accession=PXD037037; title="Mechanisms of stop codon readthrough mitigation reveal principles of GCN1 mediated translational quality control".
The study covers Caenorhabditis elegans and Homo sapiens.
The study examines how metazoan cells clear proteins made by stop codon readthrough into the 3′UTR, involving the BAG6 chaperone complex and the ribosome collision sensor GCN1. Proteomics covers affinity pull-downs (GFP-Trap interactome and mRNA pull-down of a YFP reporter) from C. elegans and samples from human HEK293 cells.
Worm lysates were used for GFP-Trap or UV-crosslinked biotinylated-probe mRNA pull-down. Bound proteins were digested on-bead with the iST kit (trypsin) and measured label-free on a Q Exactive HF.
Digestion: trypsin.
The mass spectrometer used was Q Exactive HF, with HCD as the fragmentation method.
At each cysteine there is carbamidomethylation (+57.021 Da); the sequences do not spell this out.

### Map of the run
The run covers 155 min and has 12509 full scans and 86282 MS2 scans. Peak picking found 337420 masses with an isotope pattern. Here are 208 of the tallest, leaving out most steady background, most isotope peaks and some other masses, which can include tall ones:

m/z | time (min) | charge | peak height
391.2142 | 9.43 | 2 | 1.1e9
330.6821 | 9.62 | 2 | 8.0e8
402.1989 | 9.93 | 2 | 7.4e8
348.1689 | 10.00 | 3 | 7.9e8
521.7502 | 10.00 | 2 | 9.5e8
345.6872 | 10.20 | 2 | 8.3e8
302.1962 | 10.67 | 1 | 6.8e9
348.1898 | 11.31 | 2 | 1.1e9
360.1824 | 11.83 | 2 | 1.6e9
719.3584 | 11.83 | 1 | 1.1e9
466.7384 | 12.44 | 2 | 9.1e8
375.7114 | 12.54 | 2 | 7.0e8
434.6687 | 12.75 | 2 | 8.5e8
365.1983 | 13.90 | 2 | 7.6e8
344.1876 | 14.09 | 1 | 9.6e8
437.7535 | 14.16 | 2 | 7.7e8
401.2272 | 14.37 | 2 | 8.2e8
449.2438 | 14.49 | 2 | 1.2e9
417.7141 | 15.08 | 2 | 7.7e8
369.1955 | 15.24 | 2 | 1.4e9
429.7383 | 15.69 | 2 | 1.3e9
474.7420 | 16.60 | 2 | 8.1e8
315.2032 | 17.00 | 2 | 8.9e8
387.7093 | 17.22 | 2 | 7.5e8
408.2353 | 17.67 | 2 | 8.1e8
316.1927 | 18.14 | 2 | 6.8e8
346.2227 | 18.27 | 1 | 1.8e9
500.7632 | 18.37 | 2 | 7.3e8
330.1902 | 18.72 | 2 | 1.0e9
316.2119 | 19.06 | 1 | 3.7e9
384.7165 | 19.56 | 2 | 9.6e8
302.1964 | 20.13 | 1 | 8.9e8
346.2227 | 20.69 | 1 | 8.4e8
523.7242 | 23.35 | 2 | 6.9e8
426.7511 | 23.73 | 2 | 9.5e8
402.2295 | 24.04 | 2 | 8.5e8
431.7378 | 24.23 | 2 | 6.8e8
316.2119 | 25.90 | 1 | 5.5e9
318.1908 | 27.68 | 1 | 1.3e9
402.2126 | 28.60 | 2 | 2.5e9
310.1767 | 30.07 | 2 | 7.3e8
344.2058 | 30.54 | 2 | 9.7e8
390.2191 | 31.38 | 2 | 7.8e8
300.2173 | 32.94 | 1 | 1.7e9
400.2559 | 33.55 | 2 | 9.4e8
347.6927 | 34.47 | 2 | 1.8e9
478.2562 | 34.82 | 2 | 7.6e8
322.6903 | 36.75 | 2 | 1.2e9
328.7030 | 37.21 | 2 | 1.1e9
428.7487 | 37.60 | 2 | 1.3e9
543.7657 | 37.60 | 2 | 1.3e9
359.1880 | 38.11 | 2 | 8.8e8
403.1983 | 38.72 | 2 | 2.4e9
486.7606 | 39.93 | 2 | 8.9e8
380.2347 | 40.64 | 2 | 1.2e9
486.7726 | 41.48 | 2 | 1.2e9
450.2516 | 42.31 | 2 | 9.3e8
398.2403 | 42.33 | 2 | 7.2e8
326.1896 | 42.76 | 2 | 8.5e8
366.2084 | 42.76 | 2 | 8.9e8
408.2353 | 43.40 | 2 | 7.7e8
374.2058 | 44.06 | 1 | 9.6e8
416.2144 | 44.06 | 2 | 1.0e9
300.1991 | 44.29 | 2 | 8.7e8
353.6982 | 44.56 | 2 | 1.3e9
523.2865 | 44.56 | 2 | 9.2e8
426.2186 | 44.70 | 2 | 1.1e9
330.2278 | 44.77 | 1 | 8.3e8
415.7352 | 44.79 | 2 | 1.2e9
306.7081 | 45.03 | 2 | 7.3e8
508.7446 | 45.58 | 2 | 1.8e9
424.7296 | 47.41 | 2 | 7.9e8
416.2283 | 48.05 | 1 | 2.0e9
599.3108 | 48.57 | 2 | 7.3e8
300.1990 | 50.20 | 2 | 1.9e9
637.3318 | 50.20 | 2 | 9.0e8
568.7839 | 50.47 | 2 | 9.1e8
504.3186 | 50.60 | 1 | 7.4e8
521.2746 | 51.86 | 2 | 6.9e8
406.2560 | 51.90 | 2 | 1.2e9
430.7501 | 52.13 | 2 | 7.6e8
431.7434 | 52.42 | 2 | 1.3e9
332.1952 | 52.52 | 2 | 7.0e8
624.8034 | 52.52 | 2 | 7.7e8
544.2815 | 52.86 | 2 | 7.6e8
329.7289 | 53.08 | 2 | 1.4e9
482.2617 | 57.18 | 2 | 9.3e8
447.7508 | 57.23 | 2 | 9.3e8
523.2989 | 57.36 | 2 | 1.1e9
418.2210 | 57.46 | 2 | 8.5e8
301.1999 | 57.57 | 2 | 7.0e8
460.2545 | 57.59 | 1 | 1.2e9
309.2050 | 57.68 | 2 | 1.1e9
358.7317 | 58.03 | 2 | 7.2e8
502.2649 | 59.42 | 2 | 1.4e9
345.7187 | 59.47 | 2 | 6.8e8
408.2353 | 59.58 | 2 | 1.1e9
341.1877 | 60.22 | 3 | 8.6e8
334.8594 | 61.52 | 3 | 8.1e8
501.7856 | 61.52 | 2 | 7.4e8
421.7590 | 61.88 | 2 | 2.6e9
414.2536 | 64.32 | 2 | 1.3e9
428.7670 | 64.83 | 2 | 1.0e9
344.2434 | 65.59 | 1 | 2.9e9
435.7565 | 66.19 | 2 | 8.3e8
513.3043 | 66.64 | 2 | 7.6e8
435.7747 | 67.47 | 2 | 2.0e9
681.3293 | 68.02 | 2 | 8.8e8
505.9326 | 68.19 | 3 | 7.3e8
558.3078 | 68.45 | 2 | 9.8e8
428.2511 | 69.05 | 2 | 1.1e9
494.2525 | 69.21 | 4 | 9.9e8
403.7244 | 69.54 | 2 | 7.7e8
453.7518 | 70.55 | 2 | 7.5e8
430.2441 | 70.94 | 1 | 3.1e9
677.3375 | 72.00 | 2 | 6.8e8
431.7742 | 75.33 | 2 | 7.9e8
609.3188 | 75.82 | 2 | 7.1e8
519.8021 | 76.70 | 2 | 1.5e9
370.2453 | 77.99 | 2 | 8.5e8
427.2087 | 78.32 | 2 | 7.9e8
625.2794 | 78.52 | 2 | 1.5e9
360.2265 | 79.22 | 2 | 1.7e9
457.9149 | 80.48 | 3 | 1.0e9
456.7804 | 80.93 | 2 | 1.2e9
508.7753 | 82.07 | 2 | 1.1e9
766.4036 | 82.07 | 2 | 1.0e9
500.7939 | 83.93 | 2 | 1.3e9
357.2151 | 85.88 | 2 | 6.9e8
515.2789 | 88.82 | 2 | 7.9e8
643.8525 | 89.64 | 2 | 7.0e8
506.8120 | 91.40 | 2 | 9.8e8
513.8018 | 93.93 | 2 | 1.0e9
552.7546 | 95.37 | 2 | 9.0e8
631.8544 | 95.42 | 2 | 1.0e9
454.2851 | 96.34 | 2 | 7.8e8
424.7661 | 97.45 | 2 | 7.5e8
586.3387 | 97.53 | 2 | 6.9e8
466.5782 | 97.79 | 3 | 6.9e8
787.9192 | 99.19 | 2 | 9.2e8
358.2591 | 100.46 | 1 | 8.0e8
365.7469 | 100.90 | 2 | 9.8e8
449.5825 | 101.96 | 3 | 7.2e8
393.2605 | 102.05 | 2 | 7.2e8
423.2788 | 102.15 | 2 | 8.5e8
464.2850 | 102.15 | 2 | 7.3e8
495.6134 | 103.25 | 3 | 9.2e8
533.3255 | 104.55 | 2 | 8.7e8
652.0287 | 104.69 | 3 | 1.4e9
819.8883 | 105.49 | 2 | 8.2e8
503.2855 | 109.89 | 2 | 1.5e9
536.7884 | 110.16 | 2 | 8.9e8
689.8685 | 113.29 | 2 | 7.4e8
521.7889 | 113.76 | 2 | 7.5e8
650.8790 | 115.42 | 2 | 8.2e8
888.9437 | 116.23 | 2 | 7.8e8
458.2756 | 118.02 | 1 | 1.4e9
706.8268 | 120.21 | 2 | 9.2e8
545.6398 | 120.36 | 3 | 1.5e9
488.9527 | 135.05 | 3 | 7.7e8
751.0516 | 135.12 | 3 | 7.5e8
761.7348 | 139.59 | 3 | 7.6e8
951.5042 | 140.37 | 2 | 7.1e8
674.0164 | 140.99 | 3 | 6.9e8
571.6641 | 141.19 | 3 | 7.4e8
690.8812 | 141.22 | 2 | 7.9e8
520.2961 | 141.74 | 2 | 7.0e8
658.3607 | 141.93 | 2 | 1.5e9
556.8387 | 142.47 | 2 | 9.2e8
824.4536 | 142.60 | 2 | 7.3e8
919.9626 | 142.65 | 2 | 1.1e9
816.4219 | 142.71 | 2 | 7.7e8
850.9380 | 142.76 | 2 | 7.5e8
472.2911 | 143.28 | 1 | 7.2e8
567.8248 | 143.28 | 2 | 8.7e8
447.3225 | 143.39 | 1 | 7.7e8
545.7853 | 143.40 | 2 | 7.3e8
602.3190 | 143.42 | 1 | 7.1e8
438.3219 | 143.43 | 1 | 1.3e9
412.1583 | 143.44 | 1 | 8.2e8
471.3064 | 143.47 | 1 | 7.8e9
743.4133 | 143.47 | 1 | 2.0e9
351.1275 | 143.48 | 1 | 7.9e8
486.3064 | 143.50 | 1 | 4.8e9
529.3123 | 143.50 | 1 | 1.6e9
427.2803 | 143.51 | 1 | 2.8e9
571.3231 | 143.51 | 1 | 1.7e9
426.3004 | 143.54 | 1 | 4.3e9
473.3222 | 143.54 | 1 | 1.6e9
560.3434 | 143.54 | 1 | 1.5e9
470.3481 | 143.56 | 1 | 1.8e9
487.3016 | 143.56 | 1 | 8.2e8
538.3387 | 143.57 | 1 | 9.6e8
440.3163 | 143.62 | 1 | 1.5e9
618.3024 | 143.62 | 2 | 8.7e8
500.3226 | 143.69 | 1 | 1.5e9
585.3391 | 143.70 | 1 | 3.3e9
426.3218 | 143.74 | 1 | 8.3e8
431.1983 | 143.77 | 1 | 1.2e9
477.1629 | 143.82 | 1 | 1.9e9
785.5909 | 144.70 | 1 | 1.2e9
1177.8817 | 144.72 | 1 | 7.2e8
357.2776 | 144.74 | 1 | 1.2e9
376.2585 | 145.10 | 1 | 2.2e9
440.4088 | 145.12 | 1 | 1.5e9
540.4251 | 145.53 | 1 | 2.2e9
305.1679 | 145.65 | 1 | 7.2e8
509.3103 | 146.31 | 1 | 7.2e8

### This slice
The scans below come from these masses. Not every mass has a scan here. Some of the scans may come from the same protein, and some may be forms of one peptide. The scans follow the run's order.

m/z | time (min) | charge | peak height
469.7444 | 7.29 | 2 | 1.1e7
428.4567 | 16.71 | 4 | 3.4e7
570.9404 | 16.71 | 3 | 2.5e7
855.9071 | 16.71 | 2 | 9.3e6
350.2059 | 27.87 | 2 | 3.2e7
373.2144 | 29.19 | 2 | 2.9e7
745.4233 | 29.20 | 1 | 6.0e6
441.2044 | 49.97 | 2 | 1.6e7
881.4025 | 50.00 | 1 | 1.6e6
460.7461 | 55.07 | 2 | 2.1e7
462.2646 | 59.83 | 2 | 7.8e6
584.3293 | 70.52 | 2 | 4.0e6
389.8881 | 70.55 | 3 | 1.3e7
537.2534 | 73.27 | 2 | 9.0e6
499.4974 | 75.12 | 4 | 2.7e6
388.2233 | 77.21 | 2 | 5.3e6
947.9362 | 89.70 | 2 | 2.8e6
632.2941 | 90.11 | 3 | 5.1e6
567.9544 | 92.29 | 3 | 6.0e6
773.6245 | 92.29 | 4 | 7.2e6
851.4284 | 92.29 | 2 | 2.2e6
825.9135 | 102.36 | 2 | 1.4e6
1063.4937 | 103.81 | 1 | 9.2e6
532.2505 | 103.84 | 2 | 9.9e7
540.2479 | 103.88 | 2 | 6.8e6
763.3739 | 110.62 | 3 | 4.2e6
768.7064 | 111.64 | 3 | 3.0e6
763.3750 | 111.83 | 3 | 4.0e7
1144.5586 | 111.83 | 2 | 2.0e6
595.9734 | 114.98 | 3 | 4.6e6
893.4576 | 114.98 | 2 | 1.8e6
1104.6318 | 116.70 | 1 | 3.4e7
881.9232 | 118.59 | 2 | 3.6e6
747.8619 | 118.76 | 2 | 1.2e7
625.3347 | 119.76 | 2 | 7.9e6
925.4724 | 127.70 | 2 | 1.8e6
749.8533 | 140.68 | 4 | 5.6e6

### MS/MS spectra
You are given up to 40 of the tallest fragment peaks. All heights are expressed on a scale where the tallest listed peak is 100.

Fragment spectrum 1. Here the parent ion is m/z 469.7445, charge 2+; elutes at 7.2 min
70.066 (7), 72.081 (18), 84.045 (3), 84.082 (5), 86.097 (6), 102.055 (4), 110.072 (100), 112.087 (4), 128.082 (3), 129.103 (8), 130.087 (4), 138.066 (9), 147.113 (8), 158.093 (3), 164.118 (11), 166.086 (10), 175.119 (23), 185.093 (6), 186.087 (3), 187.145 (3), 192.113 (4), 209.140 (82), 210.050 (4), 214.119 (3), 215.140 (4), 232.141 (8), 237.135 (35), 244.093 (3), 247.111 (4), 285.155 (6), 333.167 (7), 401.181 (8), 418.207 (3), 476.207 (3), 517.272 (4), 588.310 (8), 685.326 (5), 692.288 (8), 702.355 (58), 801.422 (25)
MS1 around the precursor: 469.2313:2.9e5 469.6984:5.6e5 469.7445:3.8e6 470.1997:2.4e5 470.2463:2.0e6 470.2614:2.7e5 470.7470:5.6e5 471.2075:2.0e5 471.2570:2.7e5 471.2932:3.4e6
Rank 1: HVNAVNER (almost certain, 99%)
Fragment annotation:
ion	m/z
y_1+	175.119
y_3+	418.207
y_4+	517.272
y_5+	588.310
y_6+	702.355
y_7+	801.422
b_2+	237.135
y_1-NH3+	158.093
y_3-NH3+	401.181
y_6-NH3+	685.326
b_3-H2O+	333.167
a_2+	209.140
internal-NA	186.087
internal-VN	214.119
internal-NE	244.093
internal-VNA	285.155
imm V	72.081
imm E-H2O	84.045
imm E	102.055
imm H	110.072
imm R-NH3	112.087

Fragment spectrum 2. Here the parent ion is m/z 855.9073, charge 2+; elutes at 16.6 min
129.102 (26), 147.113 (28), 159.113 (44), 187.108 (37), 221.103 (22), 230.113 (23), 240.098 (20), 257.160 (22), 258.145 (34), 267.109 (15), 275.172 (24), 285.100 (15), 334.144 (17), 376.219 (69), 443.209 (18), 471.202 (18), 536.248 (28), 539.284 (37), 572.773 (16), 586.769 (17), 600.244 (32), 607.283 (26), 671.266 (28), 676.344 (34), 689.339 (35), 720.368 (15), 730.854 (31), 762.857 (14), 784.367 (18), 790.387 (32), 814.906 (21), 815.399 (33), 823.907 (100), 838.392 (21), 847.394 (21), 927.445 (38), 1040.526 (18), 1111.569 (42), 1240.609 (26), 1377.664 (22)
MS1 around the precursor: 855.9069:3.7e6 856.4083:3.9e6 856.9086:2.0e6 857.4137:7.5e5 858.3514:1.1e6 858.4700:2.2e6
Rank 1: SVM[+15.9949]HEALHNHYTQK (almost certain, 99%)
Fragment annotation:
ion	m/z
y_1+	147.113
y_2+	275.172
y_3+	376.219
y_4+	539.284
y_5+	676.344
y_6+	790.387
y_7+	927.445
y_8+	1040.526
y_9+	1111.569
y_10+	1240.609
y_11+	1377.664
y_11++	689.339
y_12++	762.857
b_2+	187.108
b_3+	334.144
b_4+	471.202
b_5+	600.244
b_7+	784.367
b_10++	586.769
y_1-H2O+	129.102
y_2-H2O+	257.160
y_2-NH3+	258.145
y_12-CH4SO++	730.854
b_5-CH4SO+	536.248
b_6-CH4SO+	607.283
b_7-CH4SO+	720.368
a_2+	159.113
a_4+	443.209
p-CH4SO++	823.907
p-NH3++	847.394
internal-TQ	230.113
internal-HE	267.109
internal-M[+15.9949]H	285.100

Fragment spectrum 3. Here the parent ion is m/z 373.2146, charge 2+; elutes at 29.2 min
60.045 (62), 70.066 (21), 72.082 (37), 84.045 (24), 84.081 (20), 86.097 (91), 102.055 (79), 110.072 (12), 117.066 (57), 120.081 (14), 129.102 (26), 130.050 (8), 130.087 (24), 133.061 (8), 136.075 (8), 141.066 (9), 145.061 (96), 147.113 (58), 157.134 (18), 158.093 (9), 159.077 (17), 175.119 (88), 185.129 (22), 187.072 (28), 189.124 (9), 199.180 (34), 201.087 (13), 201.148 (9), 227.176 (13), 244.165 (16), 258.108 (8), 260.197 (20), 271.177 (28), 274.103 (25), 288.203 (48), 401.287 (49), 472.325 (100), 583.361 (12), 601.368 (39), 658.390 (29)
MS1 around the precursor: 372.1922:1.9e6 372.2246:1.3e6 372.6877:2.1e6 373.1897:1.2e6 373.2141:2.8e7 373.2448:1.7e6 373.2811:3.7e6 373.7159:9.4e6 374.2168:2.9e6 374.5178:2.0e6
Rank 1: SGEAIIR (almost certain, 99%)
Fragment annotation:
ion	m/z
y_1+	175.119
y_2+	288.203
y_3+	401.287
y_4+	472.325
y_5+	601.368
y_6+	658.390
b_2+	145.061
b_3+	274.103
y_1-NH3+	158.093
y_2-NH3+	271.177
y_5-H2O+	583.361
a_1+	60.045
a_2+	117.066
internal-AI-CO	157.134
internal-GE-CO	159.077
internal-AI	185.129
internal-GE	187.072
internal-II-CO	199.180
internal-EA	201.087
internal-II	227.176
internal-GEA	258.108
imm E-H2O	84.045
imm L/I	86.097
imm E	102.055

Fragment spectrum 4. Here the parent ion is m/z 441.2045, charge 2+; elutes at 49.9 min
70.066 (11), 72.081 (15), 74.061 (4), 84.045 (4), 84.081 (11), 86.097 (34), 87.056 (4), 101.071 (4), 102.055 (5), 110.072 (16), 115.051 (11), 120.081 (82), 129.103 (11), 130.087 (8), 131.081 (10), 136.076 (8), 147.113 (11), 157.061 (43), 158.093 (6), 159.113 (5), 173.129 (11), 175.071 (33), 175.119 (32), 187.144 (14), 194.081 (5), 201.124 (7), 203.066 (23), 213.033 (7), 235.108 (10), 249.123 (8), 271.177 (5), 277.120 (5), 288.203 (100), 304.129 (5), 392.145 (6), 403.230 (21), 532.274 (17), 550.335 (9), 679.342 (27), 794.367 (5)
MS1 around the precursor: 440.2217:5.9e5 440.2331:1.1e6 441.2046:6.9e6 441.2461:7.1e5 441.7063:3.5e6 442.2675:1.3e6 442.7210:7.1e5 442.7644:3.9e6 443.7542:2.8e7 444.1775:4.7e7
Rank 1: SDFEDIR (almost certain, 99%)
Fragment annotation:
ion	m/z
y_1+	175.119
y_2+	288.203
y_3+	403.230
y_4+	532.274
y_5+	679.342
y_6+	794.367
b_2+	203.066
y_1-NH3+	158.093
y_2-NH3+	271.177
a_2+	175.071
internal-FE-CO	249.123
internal-FE	277.120
internal-DFE	392.145
imm E-H2O	84.045
imm L/I	86.097
imm E	102.055
imm F	120.081

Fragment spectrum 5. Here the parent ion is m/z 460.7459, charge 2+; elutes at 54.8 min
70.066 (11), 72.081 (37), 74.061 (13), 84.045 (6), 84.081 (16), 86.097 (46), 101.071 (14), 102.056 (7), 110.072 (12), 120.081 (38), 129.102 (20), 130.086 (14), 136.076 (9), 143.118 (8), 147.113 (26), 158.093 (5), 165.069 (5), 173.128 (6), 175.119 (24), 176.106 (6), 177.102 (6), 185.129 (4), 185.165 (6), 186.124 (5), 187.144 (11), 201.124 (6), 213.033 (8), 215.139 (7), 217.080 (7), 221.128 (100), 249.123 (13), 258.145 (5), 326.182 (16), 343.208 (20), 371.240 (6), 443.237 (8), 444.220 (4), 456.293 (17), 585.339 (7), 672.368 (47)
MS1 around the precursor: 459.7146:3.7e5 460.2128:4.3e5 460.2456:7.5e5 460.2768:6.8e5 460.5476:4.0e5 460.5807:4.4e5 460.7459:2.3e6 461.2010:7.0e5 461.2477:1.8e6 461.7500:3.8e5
Rank 1: TFSEIPAR (almost certain, 99%)
Fragment annotation:
ion	m/z
y_1+	175.119
y_3+	343.208
y_4+	456.293
y_5+	585.339
y_6+	672.368
b_2+	249.123
y_1-NH3+	158.093
y_3-NH3+	326.182
a_1+	74.061
a_2+	221.128
internal-SE	217.080
imm P	70.066
imm E-H2O	84.045
imm L/I	86.097
imm E	102.056
imm F	120.081

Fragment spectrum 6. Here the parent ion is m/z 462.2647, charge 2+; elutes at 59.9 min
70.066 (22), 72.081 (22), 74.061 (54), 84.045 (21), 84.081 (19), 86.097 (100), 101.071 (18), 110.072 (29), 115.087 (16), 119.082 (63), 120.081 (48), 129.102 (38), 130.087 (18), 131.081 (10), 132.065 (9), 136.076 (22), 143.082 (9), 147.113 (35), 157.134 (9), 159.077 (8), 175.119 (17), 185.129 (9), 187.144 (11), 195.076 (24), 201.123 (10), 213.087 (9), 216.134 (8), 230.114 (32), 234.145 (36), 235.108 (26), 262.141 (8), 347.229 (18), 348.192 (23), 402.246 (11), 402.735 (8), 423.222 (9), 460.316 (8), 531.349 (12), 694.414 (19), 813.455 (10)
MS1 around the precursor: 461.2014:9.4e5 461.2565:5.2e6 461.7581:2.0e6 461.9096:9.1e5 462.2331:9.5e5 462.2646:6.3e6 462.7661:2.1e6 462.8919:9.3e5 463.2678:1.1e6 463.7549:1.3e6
Rank 1: TQYALLSK (almost certain, 99%)
Fragment annotation:
ion	m/z
y_1+	147.113
y_2+	234.145
y_3+	347.229
y_4+	460.316
y_5+	531.349
y_6+	694.414
b_2+	230.114
y_1-H2O+	129.102
y_1-NH3+	130.087
y_2-H2O+	216.134
y_7-H2O++	402.735
b_2-NH3+	213.087
a_1+	74.061
internal-AL-CO	157.134
internal-AL	185.129
internal-LS	201.123
internal-YA	235.108
internal-YAL	348.192
imm Q-NH3	84.045
imm K-NH3	84.081
imm L/I	86.097
imm Q	101.071
imm Y	136.076

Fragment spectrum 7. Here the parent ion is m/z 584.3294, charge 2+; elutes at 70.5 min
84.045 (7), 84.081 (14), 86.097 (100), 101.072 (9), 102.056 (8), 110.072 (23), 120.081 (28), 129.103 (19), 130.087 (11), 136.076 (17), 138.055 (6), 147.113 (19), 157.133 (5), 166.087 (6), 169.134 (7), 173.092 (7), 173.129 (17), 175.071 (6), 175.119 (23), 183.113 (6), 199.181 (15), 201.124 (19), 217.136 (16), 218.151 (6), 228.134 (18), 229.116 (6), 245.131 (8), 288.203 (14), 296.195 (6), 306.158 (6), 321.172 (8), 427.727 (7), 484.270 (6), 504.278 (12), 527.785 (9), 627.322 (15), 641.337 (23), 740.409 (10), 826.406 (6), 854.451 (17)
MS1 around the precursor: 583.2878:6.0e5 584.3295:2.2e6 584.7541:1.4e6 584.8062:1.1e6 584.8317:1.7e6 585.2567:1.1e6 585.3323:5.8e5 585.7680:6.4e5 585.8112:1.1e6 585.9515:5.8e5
Rank 1: LSINVHSELR (almost certain, 99%)
Fragment annotation:
ion	m/z
y_1+	175.119
y_2+	288.203
y_4+	504.278
y_5+	641.337
y_5++	321.172
y_6+	740.409
y_7+	854.451
y_7++	427.727
y_8++	484.270
y_9++	527.785
b_2+	201.124
b_2-H2O+	183.113
b_3-H2O+	296.195
a_2+	173.129
internal-IN	228.134
imm E-H2O	84.045
imm L/I	86.097
imm E	102.056
imm H	110.072

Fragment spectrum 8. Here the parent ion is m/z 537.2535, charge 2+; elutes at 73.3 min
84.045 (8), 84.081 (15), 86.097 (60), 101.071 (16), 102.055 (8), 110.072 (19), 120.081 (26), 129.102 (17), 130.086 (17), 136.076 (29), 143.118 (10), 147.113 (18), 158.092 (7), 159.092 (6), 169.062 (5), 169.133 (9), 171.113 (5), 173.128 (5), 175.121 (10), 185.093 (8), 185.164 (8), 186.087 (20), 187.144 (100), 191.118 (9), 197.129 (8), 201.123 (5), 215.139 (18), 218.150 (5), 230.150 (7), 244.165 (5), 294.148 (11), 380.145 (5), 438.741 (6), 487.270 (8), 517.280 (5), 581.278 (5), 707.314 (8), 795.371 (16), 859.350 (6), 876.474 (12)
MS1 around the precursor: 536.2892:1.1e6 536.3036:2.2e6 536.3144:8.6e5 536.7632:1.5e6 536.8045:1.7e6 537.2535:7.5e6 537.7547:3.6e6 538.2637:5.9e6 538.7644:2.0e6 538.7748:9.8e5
Rank 1: TLYDTWM[+15.9949]K (almost certain, 99%)
Fragment annotation:
ion	m/z
y_1+	147.113
y_2+	294.148
y_4+	581.278
b_2+	215.139
y_1-H2O+	129.102
y_1-NH3+	130.086
y_2-CH4SO+	230.150
y_4-CH4SO+	517.280
y_6-CH4SO+	795.371
b_2-H2O+	197.129
a_2+	187.144
internal-YDT	380.145
imm K-NH3	84.081
imm L/I	86.097
imm Y	136.076
imm W	159.092

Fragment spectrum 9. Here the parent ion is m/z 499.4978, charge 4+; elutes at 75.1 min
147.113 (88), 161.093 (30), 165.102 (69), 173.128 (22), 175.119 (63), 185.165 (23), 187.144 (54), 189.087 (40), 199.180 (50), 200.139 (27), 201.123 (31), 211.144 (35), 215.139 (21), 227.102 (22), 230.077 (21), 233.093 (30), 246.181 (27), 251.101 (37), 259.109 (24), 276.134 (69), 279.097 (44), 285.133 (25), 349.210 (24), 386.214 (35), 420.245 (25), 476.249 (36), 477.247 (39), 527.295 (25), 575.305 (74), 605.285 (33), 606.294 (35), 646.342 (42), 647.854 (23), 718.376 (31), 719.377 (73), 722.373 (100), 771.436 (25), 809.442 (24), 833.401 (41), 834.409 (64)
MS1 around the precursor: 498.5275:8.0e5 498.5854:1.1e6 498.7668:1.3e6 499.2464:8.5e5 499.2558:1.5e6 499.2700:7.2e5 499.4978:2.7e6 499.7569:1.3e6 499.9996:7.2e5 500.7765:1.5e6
Rank 1: NDDAFHPLLHSTPESSVK picked at isotope +1 (highly likely, 90%)
Fragment annotation:
ion	m/z
y_1+	147.113
y_2+	246.181
y_4+	420.245
y_6+	646.342
y_12++	647.854
b_2+	230.077

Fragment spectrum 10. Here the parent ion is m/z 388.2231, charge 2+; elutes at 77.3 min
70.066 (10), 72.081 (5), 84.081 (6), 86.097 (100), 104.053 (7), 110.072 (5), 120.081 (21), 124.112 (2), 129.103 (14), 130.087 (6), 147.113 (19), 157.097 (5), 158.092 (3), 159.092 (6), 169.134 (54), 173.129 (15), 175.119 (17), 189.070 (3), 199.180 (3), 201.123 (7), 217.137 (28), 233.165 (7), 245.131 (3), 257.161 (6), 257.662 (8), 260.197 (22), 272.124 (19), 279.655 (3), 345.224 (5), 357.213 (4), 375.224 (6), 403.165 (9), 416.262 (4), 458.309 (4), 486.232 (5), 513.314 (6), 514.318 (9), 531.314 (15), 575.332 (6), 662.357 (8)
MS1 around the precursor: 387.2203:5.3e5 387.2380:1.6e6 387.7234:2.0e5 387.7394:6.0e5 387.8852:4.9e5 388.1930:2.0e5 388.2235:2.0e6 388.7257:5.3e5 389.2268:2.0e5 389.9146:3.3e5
Rank 1: LMGVDIK (almost certain, 99%)
Fragment annotation:
ion	m/z
y_1+	147.113
y_2+	260.197
y_3+	375.224
y_5+	531.314
y_6+	662.357
b_2+	245.131
y_1-H2O+	129.103
y_1-NH3+	130.087
y_3-H2O+	357.213
a_2+	217.137
internal-GV	157.097
internal-MG	189.070
internal-GVD	272.124
internal-MGVD	403.165
imm V	72.081
imm K-NH3	84.081
imm L/I	86.097
imm M	104.053

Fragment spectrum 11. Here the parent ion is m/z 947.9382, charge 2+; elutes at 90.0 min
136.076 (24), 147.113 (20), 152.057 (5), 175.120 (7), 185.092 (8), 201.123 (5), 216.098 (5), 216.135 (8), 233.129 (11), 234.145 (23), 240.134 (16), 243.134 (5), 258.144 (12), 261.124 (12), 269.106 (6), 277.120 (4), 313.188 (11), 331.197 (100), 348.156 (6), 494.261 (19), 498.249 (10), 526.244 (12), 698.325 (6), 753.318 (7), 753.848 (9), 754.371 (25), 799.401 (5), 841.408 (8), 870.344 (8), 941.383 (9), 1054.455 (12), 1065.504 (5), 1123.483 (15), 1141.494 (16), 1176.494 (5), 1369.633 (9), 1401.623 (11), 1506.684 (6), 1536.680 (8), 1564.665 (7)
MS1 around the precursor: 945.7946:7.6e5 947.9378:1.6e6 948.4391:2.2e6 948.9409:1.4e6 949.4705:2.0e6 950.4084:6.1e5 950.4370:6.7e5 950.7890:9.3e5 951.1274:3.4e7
Rank 1: GSLMHGDGDALSPYYPSK (almost certain, 99%)
Fragment annotation:
ion	m/z
y_1+	147.113
y_2+	234.145
y_3+	331.197
y_4+	494.261
y_6+	754.371
y_7+	841.408
y_13+	1369.633
y_14+	1506.684
y_14++	753.848
b_3+	258.144
b_5+	526.244
b_9+	870.344
b_10+	941.383
b_11+	1054.455
b_12+	1141.494
b_15+	1564.665
y_2-H2O+	216.135
y_3-H2O+	313.188
b_3-H2O+	240.134
b_12-H2O+	1123.483
a_5+	498.249
a_15+	1536.680
internal-SP	185.092
internal-SL	201.123
internal-PY-CO	233.129
internal-PY	261.124
internal-MH	269.106
internal-SPY	348.156
imm Y	136.076

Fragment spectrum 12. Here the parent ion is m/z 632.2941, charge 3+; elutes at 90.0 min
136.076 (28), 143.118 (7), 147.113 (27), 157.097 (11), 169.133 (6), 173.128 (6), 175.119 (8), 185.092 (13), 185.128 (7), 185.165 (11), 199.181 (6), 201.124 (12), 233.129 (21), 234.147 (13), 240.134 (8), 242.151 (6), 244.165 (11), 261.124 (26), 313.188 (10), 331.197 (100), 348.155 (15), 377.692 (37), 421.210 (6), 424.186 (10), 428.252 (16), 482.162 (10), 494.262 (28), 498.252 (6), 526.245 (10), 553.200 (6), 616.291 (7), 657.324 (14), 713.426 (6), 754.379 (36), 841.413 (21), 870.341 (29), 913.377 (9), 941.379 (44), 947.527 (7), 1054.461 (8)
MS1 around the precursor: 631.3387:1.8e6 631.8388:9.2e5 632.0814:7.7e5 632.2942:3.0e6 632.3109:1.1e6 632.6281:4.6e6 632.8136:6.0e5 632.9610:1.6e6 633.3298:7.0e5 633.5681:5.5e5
The same neutral mass as scan 11, at another charge and at about the same time. The peaks in common include scan 11's b_10+, b_11+, y_1+, y_2+, y_3+, y_4+, y_6+ and y_7+.
Rank 1: GSLMHGDGDALSPYYPSK (almost certain, 99%)
Fragment annotation:
ion	m/z
y_1+	147.113
y_2+	234.147
y_3+	331.197
y_4+	494.262
y_5+	657.324
y_6+	754.379
y_6++	377.692
y_7+	841.413
y_7++	421.210
b_5+	526.245
b_9+	870.341
b_10+	941.379
b_11+	1054.461
y_3-H2O+	313.188
y_3-H2O++	157.097
b_3-H2O+	240.134
a_5+	498.252
internal-SL-CO	173.128
internal-SP	185.092
internal-AL	185.128
internal-SL	201.124
internal-PY-CO	233.129
internal-PY	261.124
internal-SPY	348.155
internal-PYY	424.186
imm Y	136.076

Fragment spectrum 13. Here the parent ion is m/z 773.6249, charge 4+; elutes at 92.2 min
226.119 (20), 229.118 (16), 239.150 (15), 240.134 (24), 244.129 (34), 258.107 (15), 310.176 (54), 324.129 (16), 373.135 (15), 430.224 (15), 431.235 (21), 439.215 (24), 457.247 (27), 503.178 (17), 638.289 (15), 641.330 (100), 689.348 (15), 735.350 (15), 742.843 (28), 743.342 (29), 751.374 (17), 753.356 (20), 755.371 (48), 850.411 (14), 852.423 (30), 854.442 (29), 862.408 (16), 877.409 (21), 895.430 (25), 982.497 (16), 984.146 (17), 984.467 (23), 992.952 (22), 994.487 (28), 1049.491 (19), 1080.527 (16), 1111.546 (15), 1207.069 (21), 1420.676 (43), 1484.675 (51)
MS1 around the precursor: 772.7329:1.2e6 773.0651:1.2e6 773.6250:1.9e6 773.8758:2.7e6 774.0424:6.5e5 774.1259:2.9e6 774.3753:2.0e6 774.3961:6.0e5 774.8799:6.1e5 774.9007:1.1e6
Rank 1: AATLDAHSQVLDEQKPM[+15.9949]EEQVNPSFYK (more likely than not, 70%) or AATLDAHSQVLDEQKP[+15.9949]MEEQVNPSFYK (less likely, 25%)
Fragment annotation for the first candidate:
ion	m/z
y_2+	310.176
y_3+	457.247
y_5+	641.330
y_6+	755.371
y_7+	854.442
y_8+	982.497
y_9+	1111.546
y_12+	1484.675
y_12++	742.843
y_16++	992.952
y_17++	1049.491
y_21+++	850.411
b_3+	244.129
b_9+	895.430
b_10+	994.487
y_12-CH4SO+	1420.676
y_14-NH3++	862.408
b_3-H2O+	226.119
b_9-H2O+	877.409
b_9-H2O++	439.215
internal-LD	229.118
internal-EQ	258.107
internal-DAH	324.129
internal-DEQ	373.135
internal-PM[+15.9949]EE	503.178
y_12++ 13C	743.342

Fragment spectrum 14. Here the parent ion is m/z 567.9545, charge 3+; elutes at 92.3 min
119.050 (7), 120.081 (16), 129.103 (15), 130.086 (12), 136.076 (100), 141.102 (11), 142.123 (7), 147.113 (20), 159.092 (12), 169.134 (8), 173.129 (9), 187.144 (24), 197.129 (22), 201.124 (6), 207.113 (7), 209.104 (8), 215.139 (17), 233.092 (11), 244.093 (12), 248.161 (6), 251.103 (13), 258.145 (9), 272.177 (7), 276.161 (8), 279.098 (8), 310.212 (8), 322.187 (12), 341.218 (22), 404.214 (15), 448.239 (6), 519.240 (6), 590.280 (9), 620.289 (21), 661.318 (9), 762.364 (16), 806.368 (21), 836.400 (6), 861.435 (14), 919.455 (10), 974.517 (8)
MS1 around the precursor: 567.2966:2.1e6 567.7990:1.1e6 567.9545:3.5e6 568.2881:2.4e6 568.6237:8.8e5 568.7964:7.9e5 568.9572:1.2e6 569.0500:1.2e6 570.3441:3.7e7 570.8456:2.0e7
Rank 1: YDQIAHLVTAADGAEK (almost certain, 99%)
Fragment annotation:
ion	m/z
y_1+	147.113
y_4+	404.214
y_5+	519.240
y_6+	590.280
y_7+	661.318
y_8+	762.364
y_9+	861.435
y_10+	974.517
b_2+	279.098
y_1-H2O+	129.103
y_1-NH3+	130.086
y_2-H2O+	258.145
a_2+	251.103
internal-VT-CO	173.129
internal-VT	201.124
internal-AH	209.104
internal-DQ	244.093
internal-IAH	322.187
imm Y	136.076

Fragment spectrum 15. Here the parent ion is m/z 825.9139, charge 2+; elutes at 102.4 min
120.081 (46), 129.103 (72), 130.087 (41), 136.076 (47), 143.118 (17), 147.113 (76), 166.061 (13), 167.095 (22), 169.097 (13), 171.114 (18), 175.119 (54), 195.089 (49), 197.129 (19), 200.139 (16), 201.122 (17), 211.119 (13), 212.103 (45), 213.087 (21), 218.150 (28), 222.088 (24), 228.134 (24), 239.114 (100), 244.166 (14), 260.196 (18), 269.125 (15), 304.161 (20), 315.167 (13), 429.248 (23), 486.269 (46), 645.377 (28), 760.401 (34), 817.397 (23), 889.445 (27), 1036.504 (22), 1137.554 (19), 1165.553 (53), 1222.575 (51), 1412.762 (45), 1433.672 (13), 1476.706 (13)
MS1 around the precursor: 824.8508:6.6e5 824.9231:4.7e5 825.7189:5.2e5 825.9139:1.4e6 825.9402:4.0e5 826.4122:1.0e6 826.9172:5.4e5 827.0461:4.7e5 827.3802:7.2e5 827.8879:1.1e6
Rank 1: RFLIDDEFEGPNAK (almost certain, 99%)
Fragment annotation:
ion	m/z
y_1+	147.113
y_2+	218.150
y_4+	429.248
y_5+	486.269
b_5+	645.377
b_6+	760.401
b_7+	889.445
b_8+	1036.504
b_9+	1165.553
b_10+	1222.575
b_12+	1433.672
y_1-H2O+	129.103
y_1-NH3+	130.087
y_2-H2O+	200.139
y_2-NH3+	201.122
y_3-NH3+	315.167
y_13-H2O+	1476.706
a_9+	1137.554
p-NH3++	817.397
internal-PN	212.103
internal-GPN	269.125
imm F	120.081

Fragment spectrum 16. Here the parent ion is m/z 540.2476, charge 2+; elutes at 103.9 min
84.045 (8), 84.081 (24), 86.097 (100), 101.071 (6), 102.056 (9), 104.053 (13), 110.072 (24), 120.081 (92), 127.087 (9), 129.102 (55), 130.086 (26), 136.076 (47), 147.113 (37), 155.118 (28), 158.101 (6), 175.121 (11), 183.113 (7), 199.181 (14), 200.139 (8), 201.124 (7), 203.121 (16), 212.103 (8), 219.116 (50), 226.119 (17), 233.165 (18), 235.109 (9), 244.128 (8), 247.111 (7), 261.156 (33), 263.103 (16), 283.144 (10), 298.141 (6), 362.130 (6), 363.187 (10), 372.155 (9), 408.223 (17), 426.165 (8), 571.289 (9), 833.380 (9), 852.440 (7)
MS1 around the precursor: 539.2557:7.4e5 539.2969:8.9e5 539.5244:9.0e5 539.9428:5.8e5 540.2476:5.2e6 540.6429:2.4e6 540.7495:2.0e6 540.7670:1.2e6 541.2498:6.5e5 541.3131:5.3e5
Rank 1: M[+15.9949]VDFYFNK (almost certain, 99%)
Fragment annotation:
ion	m/z
y_1+	147.113
y_2+	261.156
y_3+	408.223
y_4+	571.289
y_6+	833.380
b_2+	247.111
y_1-H2O+	129.102
y_1-NH3+	130.086
y_2-NH3+	244.128
b_2-CH4SO+	183.113
b_3-CH4SO+	298.141
a_2+	219.116
internal-DF-CO	235.109
internal-DF	263.103
internal-DFY	426.165
imm K-NH3	84.081
imm M	104.053
imm F	120.081
imm Y	136.076

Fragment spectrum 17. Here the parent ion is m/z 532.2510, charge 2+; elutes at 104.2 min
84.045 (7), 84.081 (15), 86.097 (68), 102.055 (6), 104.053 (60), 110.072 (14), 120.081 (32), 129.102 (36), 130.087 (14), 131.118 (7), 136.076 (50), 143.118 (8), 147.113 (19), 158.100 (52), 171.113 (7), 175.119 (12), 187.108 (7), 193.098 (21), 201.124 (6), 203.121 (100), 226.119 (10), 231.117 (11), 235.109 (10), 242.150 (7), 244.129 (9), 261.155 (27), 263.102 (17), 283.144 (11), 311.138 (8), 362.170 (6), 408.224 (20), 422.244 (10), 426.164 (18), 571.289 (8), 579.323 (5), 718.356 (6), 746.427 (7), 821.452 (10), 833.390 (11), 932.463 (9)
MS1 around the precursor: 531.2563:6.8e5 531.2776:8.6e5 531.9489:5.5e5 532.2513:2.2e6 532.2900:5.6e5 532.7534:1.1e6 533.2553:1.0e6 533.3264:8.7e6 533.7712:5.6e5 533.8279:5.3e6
Relative to scan 16, the neutral mass is about 15.99 Da lighter. Shared peaks include scan 16's y_1+, y_2+, y_3+, y_4+ and y_6+. Moved by the same mass: that scan's b_2+ to 231.117.
Rank 1: MVDFYFNK (almost certain, 99%)
Fragment annotation:
ion	m/z
y_1+	147.113
y_2+	261.155
y_3+	408.224
y_4+	571.289
y_5+	718.356
y_6+	833.390
y_7+	932.463
b_2+	231.117
y_1-H2O+	129.102
y_1-NH3+	130.087
y_2-NH3+	244.129
a_2+	203.121
internal-DF-CO	235.109
internal-DF	263.102
internal-FY-CO	283.144
internal-FY	311.138
internal-VDF	362.170
internal-DFY	426.164
imm K-NH3	84.081
imm M	104.053
imm F	120.081
imm Y	136.076

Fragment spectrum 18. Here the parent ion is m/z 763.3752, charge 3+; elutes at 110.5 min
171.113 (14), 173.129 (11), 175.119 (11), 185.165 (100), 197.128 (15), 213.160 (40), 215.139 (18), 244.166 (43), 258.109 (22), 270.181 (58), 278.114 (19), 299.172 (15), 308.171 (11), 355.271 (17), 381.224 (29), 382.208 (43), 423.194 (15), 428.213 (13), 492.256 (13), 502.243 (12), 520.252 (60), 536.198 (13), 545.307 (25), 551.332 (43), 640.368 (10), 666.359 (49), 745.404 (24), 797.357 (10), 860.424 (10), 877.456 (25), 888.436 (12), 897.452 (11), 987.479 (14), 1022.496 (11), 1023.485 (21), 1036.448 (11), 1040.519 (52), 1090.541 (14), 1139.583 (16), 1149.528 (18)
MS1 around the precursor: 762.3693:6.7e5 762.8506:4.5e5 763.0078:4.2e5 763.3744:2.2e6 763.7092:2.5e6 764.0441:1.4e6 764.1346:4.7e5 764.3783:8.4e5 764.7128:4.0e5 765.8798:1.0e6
Rank 1: VIGIQEYDCAVYNPDGIHPK (almost certain, 99%)
Fragment annotation:
ion	m/z
y_2+	244.166
y_3+	381.224
y_5+	551.332
y_6+	666.359
y_7++	382.208
y_8+	877.456
y_9+	1040.519
y_10+	1139.583
b_2+	213.160
b_3+	270.181
b_6+	640.368
b_10+	1149.528
y_7-H2O+	745.404
y_8-NH3+	860.424
y_9-H2O+	1022.496
y_9-NH3+	1023.485
a_2+	185.165
internal-IG	171.113
internal-QE	258.109
internal-YN	278.114
internal-GIQ	299.172
internal-GIH	308.171
internal-GIQE	428.213
internal-PDGIH	520.252
internal-QEYD	536.198

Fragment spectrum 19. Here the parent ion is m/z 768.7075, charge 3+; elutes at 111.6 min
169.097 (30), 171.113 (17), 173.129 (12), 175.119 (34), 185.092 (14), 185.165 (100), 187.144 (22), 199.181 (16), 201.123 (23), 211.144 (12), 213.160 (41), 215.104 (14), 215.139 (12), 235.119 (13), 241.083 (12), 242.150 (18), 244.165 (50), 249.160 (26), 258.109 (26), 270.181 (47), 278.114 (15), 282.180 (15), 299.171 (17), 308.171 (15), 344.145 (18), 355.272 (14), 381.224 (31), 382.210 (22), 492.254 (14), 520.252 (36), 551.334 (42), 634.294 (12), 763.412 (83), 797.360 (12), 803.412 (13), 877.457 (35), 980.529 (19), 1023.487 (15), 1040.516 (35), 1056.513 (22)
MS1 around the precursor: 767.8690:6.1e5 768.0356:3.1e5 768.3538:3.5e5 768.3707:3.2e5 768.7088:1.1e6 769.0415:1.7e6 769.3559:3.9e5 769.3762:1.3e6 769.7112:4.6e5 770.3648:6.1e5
Rank 1: no confident match

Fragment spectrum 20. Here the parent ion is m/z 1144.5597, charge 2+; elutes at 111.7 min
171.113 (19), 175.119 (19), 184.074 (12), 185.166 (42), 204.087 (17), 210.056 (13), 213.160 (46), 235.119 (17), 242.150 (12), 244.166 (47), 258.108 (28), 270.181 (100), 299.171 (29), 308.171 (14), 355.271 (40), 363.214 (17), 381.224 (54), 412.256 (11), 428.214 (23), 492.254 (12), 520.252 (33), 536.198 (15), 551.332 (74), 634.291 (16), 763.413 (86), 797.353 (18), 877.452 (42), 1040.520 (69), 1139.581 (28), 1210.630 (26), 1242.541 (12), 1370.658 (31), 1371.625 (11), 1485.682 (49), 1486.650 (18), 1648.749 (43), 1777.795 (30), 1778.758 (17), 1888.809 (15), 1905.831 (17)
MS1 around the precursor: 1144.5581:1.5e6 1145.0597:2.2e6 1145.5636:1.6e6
The same neutral mass as scan 18, in a different charge state. Recurring here: scan 18's b_2+, b_3+, y_2+, y_3+, y_5+, y_8+, y_9+ and y_10+.
Rank 1: VIGIQEYDCAVYNPDGIHPK (almost certain, 99%)
Fragment annotation:
ion	m/z
y_2+	244.166
y_3+	381.224
y_5+	551.332
y_7+	763.413
y_8+	877.452
y_9+	1040.520
y_10+	1139.581
y_11+	1210.630
y_12+	1370.658
y_13+	1485.682
y_14+	1648.749
y_15+	1777.795
b_2+	213.160
b_3+	270.181
y_3-H2O+	363.214
y_16-NH3+	1888.809
a_2+	185.166
internal-IG	171.113
internal-HP	235.119
internal-IQ	242.150
internal-QE	258.108
internal-GIQ	299.171
internal-GIH	308.171
internal-IGIQ	412.256
internal-GIQE	428.214
internal-PDGIH	520.252
internal-QEYD	536.198

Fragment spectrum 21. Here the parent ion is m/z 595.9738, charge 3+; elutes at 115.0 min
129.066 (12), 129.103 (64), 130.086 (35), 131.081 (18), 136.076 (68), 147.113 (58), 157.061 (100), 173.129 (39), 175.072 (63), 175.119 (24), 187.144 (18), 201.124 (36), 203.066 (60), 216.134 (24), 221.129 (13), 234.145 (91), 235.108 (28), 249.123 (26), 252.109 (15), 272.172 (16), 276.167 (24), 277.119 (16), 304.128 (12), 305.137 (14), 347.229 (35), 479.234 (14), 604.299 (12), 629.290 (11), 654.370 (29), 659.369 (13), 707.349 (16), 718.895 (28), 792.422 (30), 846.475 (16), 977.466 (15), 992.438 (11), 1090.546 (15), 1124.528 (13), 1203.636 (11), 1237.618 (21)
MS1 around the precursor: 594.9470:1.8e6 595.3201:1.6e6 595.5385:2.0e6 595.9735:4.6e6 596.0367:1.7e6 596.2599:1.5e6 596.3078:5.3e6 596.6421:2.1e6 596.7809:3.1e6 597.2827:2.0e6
Compared with scan 6, this peptide measures about 862.38 Da heavier. Recurring here: scan 6's y_1+, y_2+ and y_3+.
Rank 1: SDFEDIRTQYALLSK (highly likely, 90%)
Fragment annotation:
ion	m/z
y_1+	147.113
y_2+	234.145
y_3+	347.229
y_11++	654.370
y_12++	718.895
y_13++	792.422
b_2+	203.066
y_1-H2O+	129.103
y_1-NH3+	130.086
y_2-H2O+	216.134
a_2+	175.072
internal-LS-CO	173.129
internal-LS	201.124
internal-YA	235.108
internal-FE-CO	249.123
internal-FE	277.119
imm Y	136.076

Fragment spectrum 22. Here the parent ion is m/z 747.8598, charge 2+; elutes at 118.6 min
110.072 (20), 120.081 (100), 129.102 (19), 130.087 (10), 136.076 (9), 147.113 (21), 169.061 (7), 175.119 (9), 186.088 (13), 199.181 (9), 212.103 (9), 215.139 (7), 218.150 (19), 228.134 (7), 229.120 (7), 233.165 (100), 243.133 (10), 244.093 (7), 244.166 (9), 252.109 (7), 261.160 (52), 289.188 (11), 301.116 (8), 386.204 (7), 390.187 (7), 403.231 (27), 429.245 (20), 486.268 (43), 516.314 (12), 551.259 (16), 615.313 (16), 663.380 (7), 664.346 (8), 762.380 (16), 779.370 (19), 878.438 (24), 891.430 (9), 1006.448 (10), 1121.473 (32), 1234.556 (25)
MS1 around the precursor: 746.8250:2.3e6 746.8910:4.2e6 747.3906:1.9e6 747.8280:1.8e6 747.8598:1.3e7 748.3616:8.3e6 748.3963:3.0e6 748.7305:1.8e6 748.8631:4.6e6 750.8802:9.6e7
Compared with scan 15, the neutral mass is about 156.11 Da lighter. Recurring here: scan 15's y_1+, y_2+, y_4+ and y_5+.
Rank 1: FLIDDEFEGPNAK (almost certain, 99%)
Fragment annotation:
ion	m/z
y_1+	147.113
y_2+	218.150
y_4+	429.245
y_5+	486.268
y_6+	615.313
y_7+	762.380
y_8+	891.430
y_9+	1006.448
y_10+	1121.473
y_11+	1234.556
b_2+	261.160
y_1-H2O+	129.102
y_1-NH3+	130.087
a_2+	233.165
internal-NA	186.088
internal-PN	212.103
internal-ID	229.120
imm F	120.081

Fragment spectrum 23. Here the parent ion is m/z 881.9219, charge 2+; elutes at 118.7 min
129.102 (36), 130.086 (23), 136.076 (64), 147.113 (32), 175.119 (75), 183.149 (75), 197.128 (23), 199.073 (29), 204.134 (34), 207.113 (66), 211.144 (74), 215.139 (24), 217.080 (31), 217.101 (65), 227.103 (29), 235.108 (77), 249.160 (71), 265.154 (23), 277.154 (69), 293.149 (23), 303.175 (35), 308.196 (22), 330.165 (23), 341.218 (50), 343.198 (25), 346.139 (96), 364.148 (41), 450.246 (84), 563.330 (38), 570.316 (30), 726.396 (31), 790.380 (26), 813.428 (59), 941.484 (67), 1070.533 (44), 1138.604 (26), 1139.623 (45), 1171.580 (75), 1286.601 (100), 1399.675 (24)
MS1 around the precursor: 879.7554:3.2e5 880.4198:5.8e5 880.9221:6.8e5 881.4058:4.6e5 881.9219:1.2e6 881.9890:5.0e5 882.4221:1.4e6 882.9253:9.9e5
Rank 1: FSELDTEQSYIFQR (almost certain, 99%)
Fragment annotation:
ion	m/z
y_1+	175.119
y_2+	303.175
y_3+	450.246
y_4+	563.330
y_5+	726.396
y_6+	813.428
y_7+	941.484
y_8+	1070.533
y_9+	1171.580
y_10+	1286.601
y_11+	1399.675
b_2+	235.108
b_3+	364.148
b_2-H2O+	217.101
b_3-H2O+	346.139
a_2+	207.113
internal-SE-H2O	199.073
internal-SE	217.080
internal-YI-CO	249.160
internal-YI	277.154
internal-SEL	330.165
imm Y	136.076

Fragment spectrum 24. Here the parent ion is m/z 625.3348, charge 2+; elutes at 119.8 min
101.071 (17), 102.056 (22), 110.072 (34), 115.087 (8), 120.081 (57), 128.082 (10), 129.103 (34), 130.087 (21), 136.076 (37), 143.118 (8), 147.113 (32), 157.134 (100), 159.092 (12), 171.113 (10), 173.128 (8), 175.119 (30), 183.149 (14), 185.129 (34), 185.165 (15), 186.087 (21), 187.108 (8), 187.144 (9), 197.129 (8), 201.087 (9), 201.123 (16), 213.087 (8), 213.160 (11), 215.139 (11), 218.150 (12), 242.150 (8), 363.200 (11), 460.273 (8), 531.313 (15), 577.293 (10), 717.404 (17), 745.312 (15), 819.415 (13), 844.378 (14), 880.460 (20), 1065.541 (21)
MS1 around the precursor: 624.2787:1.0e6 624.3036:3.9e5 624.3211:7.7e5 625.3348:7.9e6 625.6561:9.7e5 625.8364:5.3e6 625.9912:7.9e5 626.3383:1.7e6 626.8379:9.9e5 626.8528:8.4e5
Rank 1: AIGQYWAELAK (almost certain, 99%)
Fragment annotation:
ion	m/z
y_1+	147.113
y_2+	218.150
y_4+	460.273
y_5+	531.313
y_6+	717.404
y_7+	880.460
y_9+	1065.541
b_2+	185.129
b_3+	242.150
y_1-H2O+	129.103
y_1-NH3+	130.087
y_2-NH3+	201.123
a_2+	157.134
internal-IG-CO	143.118
internal-IG	171.113
internal-GQ	186.087
internal-AE	201.087
imm Q	101.071
imm E	102.056
imm Y	136.076
imm W	159.092

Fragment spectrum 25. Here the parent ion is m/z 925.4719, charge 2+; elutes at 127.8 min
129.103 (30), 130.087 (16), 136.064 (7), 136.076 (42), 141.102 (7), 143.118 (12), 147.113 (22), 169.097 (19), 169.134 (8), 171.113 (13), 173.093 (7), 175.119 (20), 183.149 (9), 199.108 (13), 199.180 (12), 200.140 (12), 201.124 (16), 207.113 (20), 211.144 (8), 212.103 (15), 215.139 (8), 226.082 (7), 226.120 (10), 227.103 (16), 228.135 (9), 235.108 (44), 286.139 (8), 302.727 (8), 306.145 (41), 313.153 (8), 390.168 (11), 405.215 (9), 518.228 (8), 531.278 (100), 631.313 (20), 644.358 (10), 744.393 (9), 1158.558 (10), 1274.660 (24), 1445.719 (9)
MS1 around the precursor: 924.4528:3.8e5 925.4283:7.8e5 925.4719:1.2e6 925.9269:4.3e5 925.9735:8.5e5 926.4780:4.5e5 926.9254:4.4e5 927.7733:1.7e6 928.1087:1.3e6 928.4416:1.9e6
Rank 1: SFAVGNPEYQLIPTGEK (highly likely, 90%)
Fragment annotation:
ion	m/z
y_1+	147.113
y_5+	531.278
y_6+	644.358
y_11+	1274.660
y_13+	1445.719
b_2+	235.108
b_3+	306.145
b_4+	405.215
y_1-H2O+	129.103
y_1-NH3+	130.087
a_2+	207.113
internal-AV-CO	143.118
internal-AV	171.113
internal-IP-CO	183.149
internal-PT	199.108
internal-IP	211.144
internal-NP	212.103
internal-PE	227.103
internal-AVG	228.135
internal-PEY	390.168
internal-PEYQ	518.228
internal-PEYQLI	744.393
imm Y	136.076

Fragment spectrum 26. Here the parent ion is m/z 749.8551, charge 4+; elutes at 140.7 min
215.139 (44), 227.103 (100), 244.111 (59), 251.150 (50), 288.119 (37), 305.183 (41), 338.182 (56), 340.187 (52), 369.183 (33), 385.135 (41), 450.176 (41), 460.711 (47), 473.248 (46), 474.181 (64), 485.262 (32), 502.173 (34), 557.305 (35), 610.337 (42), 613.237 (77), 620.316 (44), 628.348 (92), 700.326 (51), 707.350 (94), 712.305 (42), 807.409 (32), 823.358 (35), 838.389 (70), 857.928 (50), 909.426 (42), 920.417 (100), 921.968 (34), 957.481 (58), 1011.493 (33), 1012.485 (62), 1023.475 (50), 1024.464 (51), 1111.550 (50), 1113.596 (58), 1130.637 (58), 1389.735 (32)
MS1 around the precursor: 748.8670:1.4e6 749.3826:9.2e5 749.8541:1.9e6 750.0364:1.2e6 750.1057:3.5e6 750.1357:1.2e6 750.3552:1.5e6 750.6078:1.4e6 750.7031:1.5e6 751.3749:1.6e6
Rank 1: EM[+15.9949]GWIADTYAQTIGHLDRDASACITGK (less likely, 35%) or EMGW[+15.9949]IADTYAQTIGHLDRDASACITGK (less likely, 25%) or anything else (about even, 40%)
Fragment annotation for the first candidate:
ion	m/z
y_3+	305.183
y_8+	807.409
y_16++	857.928
y_17++	921.968
y_18++	957.481
b_4-H2O+	502.173

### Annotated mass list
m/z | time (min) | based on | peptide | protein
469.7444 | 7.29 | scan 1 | HVNAVNER | gcp-2.1
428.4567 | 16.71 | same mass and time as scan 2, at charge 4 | SVM[+15.9949]HEALHNHYTQK | -
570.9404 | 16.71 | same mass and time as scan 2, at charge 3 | SVM[+15.9949]HEALHNHYTQK | -
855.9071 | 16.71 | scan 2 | SVM[+15.9949]HEALHNHYTQK | -
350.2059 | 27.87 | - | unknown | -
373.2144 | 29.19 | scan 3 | SGEAIIR | gdh-1
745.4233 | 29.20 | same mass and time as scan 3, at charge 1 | SGEAIIR | gdh-1
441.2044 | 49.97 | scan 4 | SDFEDIR | gcp-2.1
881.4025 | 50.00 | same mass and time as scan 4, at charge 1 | SDFEDIR | gcp-2.1
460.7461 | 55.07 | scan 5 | TFSEIPAR | cbd-1
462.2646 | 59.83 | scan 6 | TQYALLSK | gcp-2.1
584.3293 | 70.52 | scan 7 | LSINVHSELR | gcp-2.1
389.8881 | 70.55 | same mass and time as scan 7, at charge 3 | LSINVHSELR | gcp-2.1
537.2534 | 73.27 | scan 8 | TLYDTWM[+15.9949]K | gcp-2.1
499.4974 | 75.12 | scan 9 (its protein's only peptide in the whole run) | NDDAFHPLLHSTPESSVK picked at isotope +1 | srf-3 (rests on one peptide)
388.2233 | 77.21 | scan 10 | LMGVDIK | gcp-2.1
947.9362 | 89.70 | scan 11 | GSLMHGDGDALSPYYPSK | gcp-2.1
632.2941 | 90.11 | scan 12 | GSLMHGDGDALSPYYPSK | gcp-2.1
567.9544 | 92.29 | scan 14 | YDQIAHLVTAADGAEK | unc-132
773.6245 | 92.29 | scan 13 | AATLDAHSQVLDEQKPM[+15.9949]EEQVNPSFYK (site uncertain) | gdh-1
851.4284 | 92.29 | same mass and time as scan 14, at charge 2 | YDQIAHLVTAADGAEK | unc-132
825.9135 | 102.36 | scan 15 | RFLIDDEFEGPNAK | cbd-1
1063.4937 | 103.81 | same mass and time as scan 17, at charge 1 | MVDFYFNK | gdh-1
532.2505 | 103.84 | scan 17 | MVDFYFNK | gdh-1
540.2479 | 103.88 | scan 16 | M[+15.9949]VDFYFNK | gdh-1
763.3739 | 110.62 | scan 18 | VIGIQEYDCAVYNPDGIHPK | gdh-1
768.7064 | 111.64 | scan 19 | unknown | -
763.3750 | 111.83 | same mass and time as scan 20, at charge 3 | VIGIQEYDCAVYNPDGIHPK | gdh-1
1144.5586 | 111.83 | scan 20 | VIGIQEYDCAVYNPDGIHPK | gdh-1
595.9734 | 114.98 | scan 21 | SDFEDIRTQYALLSK | gcp-2.1
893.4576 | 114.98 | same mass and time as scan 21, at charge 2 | SDFEDIRTQYALLSK | gcp-2.1
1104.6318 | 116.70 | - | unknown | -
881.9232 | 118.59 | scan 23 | FSELDTEQSYIFQR | unc-132
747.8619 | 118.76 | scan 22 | FLIDDEFEGPNAK | cbd-1
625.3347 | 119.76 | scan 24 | AIGQYWAELAK | gcp-2.1
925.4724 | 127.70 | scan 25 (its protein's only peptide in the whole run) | SFAVGNPEYQLIPTGEK | pst-1 (rests on one peptide)
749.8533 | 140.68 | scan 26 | EM[+15.9949]GWIADTYAQTIGHLDRDASACITGK (only a guess) | gdh-1, if the peptide is right

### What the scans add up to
- Scans 1, 4, 6, 7, 8, 10, 11, 12, 21 and 24: 9 peptides of Glutamate carboxypeptidase 2 homolog (gcp-2.1, P91406). These scans cover residues 198-204, 266-283, 352-361, 505-512, 585-595, 634-648 and 680-687 of its 770 residues.
- Scans 3, 13, 16, 17, 18 and 20: 4 peptides of Glutamate dehydrogenase (gdh-1, Q23621). These scans cover residues 19-53, 305-324 and 495-501 of its 536 residues. Scan 26 may belong here too.
- Scans 5, 15 and 22: 3 peptides of Chitin-binding domain protein cbd-1 (cbd-1, O45599). These scans cover residues 479-492 and 931-938 of its 1319 residues.
- Scans 14 and 23: 2 peptides of NadR/Ttd14 AAA domain-containing protein (unc-132, O01619). These scans cover residues 153-166 and 230-245 of its 501 residues.